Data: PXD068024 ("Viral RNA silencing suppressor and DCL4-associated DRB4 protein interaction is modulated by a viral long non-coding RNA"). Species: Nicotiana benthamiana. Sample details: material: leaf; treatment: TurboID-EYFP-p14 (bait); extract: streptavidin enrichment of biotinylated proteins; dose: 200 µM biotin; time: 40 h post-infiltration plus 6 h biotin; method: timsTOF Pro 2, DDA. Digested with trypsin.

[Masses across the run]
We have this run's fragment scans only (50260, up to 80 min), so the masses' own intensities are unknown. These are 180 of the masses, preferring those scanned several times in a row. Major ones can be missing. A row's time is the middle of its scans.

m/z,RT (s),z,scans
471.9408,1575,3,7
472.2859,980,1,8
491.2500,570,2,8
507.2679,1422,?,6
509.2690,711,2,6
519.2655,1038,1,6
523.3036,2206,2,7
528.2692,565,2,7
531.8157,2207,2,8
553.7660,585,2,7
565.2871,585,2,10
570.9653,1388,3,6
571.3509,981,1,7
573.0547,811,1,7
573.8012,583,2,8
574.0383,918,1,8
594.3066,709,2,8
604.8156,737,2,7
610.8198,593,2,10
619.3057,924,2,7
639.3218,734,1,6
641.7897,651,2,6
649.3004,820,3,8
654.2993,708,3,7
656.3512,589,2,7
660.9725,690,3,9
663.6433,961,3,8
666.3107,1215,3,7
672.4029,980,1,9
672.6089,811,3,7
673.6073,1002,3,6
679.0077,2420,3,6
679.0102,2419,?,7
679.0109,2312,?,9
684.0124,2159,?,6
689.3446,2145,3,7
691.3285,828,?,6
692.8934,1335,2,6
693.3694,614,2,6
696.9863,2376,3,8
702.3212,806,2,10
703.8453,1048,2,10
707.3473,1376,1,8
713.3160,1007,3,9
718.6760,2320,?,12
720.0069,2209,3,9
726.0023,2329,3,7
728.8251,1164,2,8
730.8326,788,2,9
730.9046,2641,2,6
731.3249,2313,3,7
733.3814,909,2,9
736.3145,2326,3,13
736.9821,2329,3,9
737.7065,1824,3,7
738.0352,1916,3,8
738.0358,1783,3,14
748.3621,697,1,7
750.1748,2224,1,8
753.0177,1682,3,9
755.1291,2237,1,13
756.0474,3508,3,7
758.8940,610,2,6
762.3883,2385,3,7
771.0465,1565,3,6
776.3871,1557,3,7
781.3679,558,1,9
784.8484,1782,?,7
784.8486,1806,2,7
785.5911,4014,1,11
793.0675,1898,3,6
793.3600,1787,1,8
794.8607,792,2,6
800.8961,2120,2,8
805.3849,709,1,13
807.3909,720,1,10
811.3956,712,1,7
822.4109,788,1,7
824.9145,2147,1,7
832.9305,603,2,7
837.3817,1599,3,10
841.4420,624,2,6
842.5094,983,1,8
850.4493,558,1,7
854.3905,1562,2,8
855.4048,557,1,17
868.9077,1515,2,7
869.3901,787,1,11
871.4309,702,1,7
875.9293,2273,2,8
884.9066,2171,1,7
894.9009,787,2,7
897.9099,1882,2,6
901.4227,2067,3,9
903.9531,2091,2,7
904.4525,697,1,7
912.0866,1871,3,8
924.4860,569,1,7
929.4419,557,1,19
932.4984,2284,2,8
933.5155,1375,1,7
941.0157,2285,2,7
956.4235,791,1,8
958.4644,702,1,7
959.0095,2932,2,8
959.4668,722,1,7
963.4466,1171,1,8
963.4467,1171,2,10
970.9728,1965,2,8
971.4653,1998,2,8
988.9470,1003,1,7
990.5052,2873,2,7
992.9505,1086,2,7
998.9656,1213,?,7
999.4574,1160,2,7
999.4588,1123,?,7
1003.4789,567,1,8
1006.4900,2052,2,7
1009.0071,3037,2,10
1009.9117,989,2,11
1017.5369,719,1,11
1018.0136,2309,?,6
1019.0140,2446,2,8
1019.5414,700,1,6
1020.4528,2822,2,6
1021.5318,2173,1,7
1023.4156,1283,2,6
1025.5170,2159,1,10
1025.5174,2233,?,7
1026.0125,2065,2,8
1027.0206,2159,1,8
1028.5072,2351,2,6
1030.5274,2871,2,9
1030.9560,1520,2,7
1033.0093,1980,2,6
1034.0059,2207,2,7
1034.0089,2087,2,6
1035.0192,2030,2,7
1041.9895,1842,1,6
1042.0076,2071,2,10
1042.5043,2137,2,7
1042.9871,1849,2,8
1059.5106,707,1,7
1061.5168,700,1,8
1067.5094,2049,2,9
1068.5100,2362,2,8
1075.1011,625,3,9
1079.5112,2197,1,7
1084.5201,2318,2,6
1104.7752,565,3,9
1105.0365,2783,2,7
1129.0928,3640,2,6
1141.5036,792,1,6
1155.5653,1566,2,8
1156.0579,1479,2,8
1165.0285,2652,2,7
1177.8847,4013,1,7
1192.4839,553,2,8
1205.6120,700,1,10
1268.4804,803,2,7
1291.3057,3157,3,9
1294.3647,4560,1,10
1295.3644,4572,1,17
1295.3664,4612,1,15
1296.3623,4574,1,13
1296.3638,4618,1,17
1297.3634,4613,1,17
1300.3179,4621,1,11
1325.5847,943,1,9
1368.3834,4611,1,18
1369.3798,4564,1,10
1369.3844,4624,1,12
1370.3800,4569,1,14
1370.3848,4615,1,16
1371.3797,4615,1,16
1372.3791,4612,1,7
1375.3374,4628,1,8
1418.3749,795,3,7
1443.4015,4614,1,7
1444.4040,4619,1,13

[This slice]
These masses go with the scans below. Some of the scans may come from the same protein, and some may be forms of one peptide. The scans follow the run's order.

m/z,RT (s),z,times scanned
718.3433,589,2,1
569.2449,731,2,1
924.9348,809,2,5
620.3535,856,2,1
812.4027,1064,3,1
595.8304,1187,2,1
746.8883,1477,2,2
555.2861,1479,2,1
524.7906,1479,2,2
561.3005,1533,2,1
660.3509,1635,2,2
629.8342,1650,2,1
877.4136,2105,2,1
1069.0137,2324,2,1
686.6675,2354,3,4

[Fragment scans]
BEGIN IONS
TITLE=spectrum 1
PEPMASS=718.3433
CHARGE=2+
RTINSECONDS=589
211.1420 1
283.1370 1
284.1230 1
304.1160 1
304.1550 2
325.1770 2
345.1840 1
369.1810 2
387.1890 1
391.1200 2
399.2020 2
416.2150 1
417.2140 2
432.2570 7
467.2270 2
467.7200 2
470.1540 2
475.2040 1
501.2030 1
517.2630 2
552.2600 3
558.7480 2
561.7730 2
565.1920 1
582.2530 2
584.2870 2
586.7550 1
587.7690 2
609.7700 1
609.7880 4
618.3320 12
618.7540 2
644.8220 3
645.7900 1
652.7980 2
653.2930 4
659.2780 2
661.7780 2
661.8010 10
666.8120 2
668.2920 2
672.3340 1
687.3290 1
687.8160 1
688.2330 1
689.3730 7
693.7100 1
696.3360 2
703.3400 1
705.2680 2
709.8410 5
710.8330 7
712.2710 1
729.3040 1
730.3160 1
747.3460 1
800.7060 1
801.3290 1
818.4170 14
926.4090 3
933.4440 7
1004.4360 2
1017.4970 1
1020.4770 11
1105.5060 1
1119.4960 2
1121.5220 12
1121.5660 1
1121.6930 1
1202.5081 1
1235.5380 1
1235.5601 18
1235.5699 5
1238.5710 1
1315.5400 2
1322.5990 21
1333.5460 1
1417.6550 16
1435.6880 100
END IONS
Fragment ions: [(432.2570, "y3"), (618.3320, "y4"), (689.3730, "y5"), (818.4170, "y6"), (933.4440, "y7"), (467.2270, "y7^2+"), (1020.4770, "y8"), (1121.5220, "y9"), (1235.5699, "y10"), (1322.5990, "y11"), (661.8010, "y11^2+"), (416.2150, "b4"), (1004.4360, "b9"), (552.2600, "y9-H2O^2+"), (609.7700, "y10-NH3^2+"), (652.7980, "y11-H2O^2+"), (653.2930, "y11-NH3^2+"), (729.3040, "b7-H2O"), (801.3290, "b8-NH3"), (1435.6880, "p"), (304.1160, "TSD internal")]
Candidate: LSNTSDEAWKER
How sure: secure, 99%
Lower-ranked matches: -

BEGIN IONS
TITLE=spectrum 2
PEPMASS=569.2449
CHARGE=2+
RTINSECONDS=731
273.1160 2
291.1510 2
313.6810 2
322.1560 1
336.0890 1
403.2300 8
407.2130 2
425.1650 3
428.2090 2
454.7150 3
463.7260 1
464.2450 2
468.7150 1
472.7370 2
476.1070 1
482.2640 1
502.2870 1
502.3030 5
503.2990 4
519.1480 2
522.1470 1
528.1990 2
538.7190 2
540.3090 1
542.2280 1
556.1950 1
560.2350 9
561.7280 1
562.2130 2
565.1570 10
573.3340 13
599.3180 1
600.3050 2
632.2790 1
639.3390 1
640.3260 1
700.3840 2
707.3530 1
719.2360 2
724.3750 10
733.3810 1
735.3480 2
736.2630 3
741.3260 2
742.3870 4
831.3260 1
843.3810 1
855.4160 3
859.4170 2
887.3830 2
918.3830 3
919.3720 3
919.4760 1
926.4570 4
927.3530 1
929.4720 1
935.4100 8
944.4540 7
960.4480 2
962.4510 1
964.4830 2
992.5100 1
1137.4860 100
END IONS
Fragment ions: no ion series assigned
Candidate: no reliable match

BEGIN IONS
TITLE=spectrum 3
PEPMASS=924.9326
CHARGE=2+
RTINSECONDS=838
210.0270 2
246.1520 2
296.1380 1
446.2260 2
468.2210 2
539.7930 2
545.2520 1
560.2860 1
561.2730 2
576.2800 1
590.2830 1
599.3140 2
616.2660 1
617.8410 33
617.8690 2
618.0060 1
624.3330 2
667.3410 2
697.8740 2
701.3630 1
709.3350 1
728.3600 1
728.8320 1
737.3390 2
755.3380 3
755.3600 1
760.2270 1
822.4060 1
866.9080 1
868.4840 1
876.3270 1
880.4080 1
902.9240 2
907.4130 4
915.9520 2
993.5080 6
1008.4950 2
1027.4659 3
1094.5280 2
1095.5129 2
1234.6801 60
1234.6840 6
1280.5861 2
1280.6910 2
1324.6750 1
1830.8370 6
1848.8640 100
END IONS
Fragment ions: no ion series assigned
Candidate: none found

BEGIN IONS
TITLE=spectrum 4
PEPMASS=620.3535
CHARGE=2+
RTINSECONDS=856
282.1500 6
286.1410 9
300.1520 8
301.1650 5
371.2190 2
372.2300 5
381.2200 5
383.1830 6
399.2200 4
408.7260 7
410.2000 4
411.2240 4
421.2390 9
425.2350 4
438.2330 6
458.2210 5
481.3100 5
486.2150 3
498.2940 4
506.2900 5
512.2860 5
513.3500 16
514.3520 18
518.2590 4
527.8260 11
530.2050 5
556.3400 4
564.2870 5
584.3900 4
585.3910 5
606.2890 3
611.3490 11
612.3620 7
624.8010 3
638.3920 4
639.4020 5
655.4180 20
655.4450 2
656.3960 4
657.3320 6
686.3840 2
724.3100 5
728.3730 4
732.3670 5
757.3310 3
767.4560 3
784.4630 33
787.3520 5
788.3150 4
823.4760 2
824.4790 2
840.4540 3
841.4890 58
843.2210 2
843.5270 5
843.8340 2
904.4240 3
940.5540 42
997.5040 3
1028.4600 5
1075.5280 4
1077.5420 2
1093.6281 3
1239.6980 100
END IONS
Fragment ions: [(513.3500, "y4"), (584.3900, "y5"), (655.4180, "y6"), (784.4630, "y7"), (841.4890, "y8"), (940.5540, "y9"), (300.1520, "b3"), (399.2200, "b4"), (638.3920, "y6-NH3"), (767.4560, "y7-NH3"), (823.4760, "y8-H2O"), (1093.6281, "y11-NH3"), (282.1500, "b3-H2O"), (381.2200, "b4-H2O"), (438.2330, "b5-H2O"), (611.3490, "p-H2O^2+"), (1239.6980, "p"), (286.1410, "VGE internal")]
Candidate: EGIVGEAAPLKR
How sure: secure, 99%
Lower-ranked matches: -

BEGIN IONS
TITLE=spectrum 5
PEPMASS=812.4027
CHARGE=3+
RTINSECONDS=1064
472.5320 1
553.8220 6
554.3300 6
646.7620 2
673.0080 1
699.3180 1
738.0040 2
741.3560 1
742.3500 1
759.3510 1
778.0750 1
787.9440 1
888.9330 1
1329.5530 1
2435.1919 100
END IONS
Fragment ions: [(553.8220, "y10^2+"), (741.3560, "b6"), (1329.5530, "b11"), (2435.1919, "p")]
Candidate: YYVVTDSRDDDPVNPRPGTLR
How sure: uncertain, 60%
Lower-ranked matches: -

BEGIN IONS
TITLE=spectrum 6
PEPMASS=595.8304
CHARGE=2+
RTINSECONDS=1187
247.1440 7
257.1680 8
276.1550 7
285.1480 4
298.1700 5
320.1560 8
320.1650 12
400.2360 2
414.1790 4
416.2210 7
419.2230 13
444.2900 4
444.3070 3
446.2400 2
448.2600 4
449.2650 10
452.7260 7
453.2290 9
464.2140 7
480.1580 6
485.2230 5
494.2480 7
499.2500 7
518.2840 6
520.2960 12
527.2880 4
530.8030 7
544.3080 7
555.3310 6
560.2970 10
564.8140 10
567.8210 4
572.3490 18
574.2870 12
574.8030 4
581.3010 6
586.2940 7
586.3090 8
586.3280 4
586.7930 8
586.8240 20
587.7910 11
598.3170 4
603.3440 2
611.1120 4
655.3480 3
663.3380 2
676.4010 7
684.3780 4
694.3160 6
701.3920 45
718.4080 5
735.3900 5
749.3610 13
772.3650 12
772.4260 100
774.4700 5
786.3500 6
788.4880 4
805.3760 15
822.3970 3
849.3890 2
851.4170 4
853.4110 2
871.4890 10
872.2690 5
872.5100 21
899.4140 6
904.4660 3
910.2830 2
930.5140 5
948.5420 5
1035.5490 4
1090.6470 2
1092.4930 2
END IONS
Fragment ions: [(444.2900, "y4"), (572.3490, "y5"), (701.3920, "y6"), (772.4260, "y7"), (871.4890, "y8"), (320.1560, "b3"), (419.2230, "b4"), (555.3310, "y5-NH3"), (684.3780, "y6-NH3"), (586.8240, "p-H2O^2+")]
Candidate: GVYVAEQGLVR
How sure: secure, 99%
Lower-ranked matches: -

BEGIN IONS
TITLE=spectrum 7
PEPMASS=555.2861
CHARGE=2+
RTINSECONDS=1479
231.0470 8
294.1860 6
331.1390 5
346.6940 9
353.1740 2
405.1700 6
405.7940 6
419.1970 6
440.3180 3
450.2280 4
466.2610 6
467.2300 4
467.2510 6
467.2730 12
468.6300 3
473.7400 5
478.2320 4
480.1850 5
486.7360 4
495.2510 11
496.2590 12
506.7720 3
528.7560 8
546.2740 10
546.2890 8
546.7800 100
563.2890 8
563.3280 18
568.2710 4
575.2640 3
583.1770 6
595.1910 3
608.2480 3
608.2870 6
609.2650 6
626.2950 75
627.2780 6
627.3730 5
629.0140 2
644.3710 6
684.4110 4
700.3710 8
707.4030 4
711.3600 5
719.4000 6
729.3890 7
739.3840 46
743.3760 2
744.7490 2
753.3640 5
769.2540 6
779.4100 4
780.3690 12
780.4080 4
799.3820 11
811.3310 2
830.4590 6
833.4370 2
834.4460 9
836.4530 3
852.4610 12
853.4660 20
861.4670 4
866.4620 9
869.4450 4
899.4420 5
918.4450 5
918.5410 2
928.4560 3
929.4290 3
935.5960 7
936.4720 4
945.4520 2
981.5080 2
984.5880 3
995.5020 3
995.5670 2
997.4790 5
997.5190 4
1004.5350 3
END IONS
Fragment ions: [(294.1860, "y2"), (495.2510, "y4"), (626.2950, "y5"), (739.3840, "y6"), (852.4610, "y7"), (981.5080, "y8"), (478.2320, "y4-NH3"), (608.2870, "y5-H2O"), (609.2650, "y5-NH3"), (834.4460, "y7-H2O"), (466.2610, "b4-H2O"), (467.2510, "b4-NH3"), (711.3600, "b6-H2O"), (945.4520, "b8-H2O"), (546.2740, "p-H2O^2+"), (546.7800, "p-NH3^2+")]
Candidate: QELIMNSFK
How sure: secure, 99%
Lower-ranked matches: -

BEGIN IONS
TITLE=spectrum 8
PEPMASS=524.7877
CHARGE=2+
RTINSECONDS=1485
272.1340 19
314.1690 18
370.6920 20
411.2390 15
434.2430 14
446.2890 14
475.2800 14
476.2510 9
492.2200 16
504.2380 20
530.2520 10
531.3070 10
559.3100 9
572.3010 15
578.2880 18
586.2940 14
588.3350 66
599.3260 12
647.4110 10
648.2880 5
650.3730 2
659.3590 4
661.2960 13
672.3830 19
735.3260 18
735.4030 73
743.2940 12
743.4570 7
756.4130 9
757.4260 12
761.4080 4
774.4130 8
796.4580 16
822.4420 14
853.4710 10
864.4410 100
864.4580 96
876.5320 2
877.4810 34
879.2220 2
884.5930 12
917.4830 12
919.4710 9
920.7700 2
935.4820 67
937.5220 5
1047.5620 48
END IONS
Fragment ions: [(588.3350, "y6"), (735.4030, "y7"), (864.4410, "y8"), (935.4820, "y9"), (314.1690, "b3")]
Candidate: LAEFLDAAAK
How sure: favoured, 75%
Lower-ranked matches: -

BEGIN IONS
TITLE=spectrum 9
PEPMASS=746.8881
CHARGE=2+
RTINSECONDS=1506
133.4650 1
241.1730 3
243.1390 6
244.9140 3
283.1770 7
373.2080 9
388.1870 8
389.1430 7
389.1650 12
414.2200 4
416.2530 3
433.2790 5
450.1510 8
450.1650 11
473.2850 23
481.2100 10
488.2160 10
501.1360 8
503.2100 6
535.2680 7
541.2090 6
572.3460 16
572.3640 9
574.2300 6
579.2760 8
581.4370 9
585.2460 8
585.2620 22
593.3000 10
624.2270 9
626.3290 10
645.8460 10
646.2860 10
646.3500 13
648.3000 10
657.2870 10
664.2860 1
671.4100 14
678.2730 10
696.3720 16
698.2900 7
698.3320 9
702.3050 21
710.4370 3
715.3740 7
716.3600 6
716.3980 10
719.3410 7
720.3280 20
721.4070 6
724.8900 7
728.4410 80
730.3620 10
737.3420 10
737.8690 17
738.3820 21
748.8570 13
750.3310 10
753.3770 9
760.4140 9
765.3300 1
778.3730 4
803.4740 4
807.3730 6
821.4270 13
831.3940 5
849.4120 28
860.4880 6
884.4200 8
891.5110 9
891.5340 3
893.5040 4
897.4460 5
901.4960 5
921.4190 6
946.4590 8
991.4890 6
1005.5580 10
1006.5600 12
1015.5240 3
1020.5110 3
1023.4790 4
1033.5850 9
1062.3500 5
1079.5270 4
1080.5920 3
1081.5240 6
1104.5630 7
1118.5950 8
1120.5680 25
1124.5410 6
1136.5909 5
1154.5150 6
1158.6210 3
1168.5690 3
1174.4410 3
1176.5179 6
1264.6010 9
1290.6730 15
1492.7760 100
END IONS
Fragment ions: [(473.2850, "y4"), (572.3460, "y5"), (671.4100, "y6"), (728.4410, "y7"), (891.5110, "y8"), (1005.5580, "y9"), (1120.5680, "y10"), (1290.6730, "y12"), (645.8460, "y12^2+"), (696.3720, "y13^2+"), (373.2080, "b4"), (765.3300, "b7"), (921.4190, "b9"), (1020.5110, "b10"), (585.2460, "b6-NH3"), (737.3420, "a7"), (738.3820, "p-NH3^2+"), (1492.7760, "p"), (450.1650, "DNYG internal"), (646.3500, "y12^2+ iso1"), (1006.5600, "y9 iso1")]
Candidate: TTGLDNYGVVGLQR
How sure: secure, 99%
Lower-ranked matches: -

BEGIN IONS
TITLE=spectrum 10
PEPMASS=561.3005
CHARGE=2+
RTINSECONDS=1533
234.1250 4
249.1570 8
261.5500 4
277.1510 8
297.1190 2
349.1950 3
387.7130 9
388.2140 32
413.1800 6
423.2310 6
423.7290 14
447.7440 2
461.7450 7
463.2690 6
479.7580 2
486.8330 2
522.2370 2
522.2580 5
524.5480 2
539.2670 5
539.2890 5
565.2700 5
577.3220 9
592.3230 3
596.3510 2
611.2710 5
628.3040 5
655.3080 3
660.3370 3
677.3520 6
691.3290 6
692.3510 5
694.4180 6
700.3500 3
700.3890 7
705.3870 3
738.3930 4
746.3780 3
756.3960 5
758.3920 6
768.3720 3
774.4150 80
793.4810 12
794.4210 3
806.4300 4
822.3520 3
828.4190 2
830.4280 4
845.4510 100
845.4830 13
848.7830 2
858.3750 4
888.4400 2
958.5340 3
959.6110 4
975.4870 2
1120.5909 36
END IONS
Fragment ions: [(677.3520, "y6"), (774.4150, "y7"), (387.7130, "y7^2+"), (845.4510, "y8"), (423.2310, "y8^2+"), (958.5340, "y9"), (277.1510, "b2"), (660.3370, "b6"), (975.4870, "b9"), (756.3960, "y7-H2O"), (828.4190, "y8-NH3"), (249.1570, "a2"), (628.3040, "PTNPFA internal")]
Candidate: YLAPTNPFAK
How sure: secure, 98%
Lower-ranked matches: -

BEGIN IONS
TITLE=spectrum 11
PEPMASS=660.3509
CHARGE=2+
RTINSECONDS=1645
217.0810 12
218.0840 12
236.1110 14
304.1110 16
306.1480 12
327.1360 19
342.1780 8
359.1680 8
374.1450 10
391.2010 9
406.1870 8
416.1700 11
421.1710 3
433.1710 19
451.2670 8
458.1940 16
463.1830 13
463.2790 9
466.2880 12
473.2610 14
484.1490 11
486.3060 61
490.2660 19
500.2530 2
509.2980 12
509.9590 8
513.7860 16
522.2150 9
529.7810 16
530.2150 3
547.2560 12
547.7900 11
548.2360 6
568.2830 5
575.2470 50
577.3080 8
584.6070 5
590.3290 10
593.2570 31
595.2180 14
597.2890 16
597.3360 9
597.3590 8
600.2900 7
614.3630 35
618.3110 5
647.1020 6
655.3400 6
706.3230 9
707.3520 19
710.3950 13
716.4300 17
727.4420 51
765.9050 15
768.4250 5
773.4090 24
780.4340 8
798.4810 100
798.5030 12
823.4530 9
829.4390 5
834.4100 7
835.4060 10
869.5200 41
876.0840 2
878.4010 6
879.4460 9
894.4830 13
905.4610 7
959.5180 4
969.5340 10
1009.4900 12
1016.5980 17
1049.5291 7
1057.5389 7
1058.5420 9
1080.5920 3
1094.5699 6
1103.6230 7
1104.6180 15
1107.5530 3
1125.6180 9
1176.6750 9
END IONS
Fragment ions: [(486.3060, "y4"), (614.3630, "y5"), (727.4420, "y6"), (798.4810, "y7"), (869.5200, "y8"), (1016.5980, "y9"), (1103.6230, "y10"), (217.0810, "b2"), (304.1110, "b3"), (522.2150, "b5"), (593.2570, "b6"), (834.4100, "b8"), (597.3360, "y5-NH3"), (433.1710, "b4-H2O"), (575.2470, "b6-H2O")]
Candidate: SESFAALQPTLR
How sure: secure, 99%
Lower-ranked matches: -

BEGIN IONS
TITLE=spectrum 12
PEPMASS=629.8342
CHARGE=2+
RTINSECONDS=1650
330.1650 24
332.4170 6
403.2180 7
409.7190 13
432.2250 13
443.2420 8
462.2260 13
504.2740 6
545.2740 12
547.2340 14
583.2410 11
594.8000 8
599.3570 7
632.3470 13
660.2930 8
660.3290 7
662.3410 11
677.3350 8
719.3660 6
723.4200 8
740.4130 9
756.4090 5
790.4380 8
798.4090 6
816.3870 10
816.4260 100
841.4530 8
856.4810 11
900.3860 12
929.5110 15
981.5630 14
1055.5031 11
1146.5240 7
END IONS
Fragment ions: [(462.2260, "y4"), (632.3470, "y6"), (719.3660, "y7"), (816.4260, "y8"), (929.5110, "y9"), (330.1650, "b3"), (443.2420, "b4"), (740.4130, "b7"), (798.4090, "y8-H2O")]
Candidate: SELLPSLGATDR
How sure: secure, 99%
Lower-ranked matches: -

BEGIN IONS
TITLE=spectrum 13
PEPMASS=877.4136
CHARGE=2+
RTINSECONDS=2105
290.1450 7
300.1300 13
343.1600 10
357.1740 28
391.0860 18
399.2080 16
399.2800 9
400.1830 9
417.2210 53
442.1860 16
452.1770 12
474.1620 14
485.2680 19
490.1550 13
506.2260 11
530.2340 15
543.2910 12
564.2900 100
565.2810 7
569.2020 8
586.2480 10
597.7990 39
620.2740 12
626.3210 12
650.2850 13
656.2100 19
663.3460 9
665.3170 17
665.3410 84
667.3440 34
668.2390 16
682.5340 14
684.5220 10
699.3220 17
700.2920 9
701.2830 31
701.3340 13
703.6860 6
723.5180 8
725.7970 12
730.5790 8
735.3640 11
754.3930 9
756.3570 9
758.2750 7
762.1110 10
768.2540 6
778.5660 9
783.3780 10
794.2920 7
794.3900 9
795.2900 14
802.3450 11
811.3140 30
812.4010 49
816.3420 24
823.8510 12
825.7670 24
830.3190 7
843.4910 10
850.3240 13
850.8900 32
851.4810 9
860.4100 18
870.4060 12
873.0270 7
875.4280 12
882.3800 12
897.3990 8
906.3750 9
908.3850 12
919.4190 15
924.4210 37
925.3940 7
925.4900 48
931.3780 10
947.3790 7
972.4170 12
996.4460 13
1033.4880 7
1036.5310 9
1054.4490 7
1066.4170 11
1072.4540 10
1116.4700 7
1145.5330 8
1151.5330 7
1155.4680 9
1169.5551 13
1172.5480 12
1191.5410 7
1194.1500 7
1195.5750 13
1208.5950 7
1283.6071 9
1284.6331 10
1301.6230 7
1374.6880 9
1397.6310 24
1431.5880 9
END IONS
Fragment ions: [(417.2210, "y4"), (564.2900, "y5"), (665.3410, "y6"), (812.4010, "y7"), (925.4900, "y8"), (1283.6071, "y11"), (1397.6310, "y12"), (699.3220, "y12^2+"), (357.1740, "b4"), (586.2480, "b6"), (701.2830, "b7"), (399.2080, "y4-H2O"), (794.3900, "y7-H2O"), (1036.5310, "y9-NH3"), (1151.5330, "y10-NH3"), (811.3140, "b8-H2O"), (924.4210, "b9-H2O"), (925.3940, "b9-NH3"), (1072.4540, "b10-NH3"), (343.1600, "LND internal"), (400.1830, "GLND internal")]
Candidate: EGGLNDDQLFTFGANR
How sure: secure, 99%
Lower-ranked matches: -

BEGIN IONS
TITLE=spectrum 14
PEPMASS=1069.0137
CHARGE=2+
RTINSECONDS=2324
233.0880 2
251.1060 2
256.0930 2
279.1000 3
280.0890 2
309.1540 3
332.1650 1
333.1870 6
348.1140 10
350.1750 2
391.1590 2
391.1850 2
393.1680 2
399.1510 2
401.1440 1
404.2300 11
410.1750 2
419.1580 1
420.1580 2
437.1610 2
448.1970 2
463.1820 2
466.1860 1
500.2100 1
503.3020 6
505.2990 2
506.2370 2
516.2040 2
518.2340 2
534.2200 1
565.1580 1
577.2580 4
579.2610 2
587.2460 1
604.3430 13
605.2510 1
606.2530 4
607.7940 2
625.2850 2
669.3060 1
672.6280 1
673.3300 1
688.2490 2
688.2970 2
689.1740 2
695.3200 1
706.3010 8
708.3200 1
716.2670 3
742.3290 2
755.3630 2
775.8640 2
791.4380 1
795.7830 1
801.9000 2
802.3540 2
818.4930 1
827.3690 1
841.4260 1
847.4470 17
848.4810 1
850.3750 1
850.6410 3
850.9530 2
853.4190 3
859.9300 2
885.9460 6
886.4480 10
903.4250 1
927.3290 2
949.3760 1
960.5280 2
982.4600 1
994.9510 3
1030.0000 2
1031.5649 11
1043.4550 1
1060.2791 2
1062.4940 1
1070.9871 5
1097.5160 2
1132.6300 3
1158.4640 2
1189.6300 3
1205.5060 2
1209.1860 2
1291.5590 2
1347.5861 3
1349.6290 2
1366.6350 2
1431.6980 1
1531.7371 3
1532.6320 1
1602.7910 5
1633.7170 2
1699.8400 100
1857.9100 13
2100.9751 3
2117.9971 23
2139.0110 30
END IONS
Fragment ions: [(791.4380, "y7"), (1189.6300, "y10"), (1602.7910, "y14-NH3"), (801.9000, "y14-NH3^2+")]
Candidate: M(ox)SGPGATVDDIERTVTLSDR picked at isotope +1
How sure: outside chance, 20%
Lower-ranked matches: DVM(ox)QWLADSN(deam)LLEMIVDK [outside chance, 15%]; DVM(ox)Q(deam)WLADSNLLEMIVDK [outside chance, 5%]; DVM(ox)QWLADSNLLEMIVDK picked at isotope +1 [outside chance, 5%]

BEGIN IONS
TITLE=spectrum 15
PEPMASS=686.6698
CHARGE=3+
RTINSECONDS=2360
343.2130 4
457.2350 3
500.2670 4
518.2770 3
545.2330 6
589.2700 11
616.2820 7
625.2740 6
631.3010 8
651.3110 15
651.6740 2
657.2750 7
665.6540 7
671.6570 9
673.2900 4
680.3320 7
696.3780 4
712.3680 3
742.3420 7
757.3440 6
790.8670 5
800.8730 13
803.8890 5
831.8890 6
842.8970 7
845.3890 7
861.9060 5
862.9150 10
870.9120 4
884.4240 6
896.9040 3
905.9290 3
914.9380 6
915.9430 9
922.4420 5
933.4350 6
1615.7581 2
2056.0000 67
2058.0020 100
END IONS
Fragment ions: no ion series assigned
Candidate: none found

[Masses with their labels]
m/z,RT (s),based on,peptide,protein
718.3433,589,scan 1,LSNTSDEAWKER,a variant or close relative of Transportin-1 (A0A1U7WLA0)
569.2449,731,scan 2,unlabelled,-
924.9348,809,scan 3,unlabelled,-
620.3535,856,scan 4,EGIVGEAAPLKR,Serine/threonine-protein phosphatase 6 regulatory subunit 3-like isoform X1 (A0A1U7XLE5)
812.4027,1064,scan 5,YYVVTDSRDDDPVNPRPGTLR (uncertain),"Pectate lyase (A0A1U7W564), if the peptide is right"
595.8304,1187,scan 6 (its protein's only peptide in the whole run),GVYVAEQGLVR,Uncharacterized protein LOC104248971 (A0A1U7YY22) (rests on one peptide)
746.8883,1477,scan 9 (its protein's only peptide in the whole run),TTGLDNYGVVGLQR,Syntaxin-51-like isoform X1 (A0A1U7VJM8) (rests on one peptide)
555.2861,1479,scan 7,QELIMNSFK,Pectate lyase (A0A1U7W564)
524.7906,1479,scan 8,LAEFLDAAAK (uncertain),"Transportin-1 (A0A1U7WLA0), if the peptide is right"
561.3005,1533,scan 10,YLAPTNPFAK,Pectate lyase (A0A1U7W564)
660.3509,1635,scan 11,SESFAALQPTLR,FACT complex subunit (A0A1U7XT35)
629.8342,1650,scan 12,SELLPSLGATDR,Transportin-1 (A0A1U7WLA0)
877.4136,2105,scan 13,EGGLNDDQLFTFGANR,FACT complex subunit (A0A1U7XT35)
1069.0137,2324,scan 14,M(ox)SGPGATVDDIERTVTLSDR picked at isotope +1 (only a guess),-
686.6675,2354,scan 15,unlabelled,-

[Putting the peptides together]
- Scans 1 and 12: 2 peptides of Transportin-1 (LOC104227508, A0A1U7WLA0, Nicotiana sylvestris) or of its close relatives. Scan 8 may belong here too.
- Scans 7 and 10: 2 peptides of Pectate lyase (LOC104225105, A0A1U7W564, Nicotiana sylvestris). These scans cover residues 185-193 and 369-378 of its 452 residues. Scan 5 may belong here too.
- Scans 11 and 13: 2 peptides of FACT complex subunit (LOC104240896, A0A1U7XT35, Nicotiana sylvestris). These scans cover residues 391-406 and 725-736 of its 966 residues.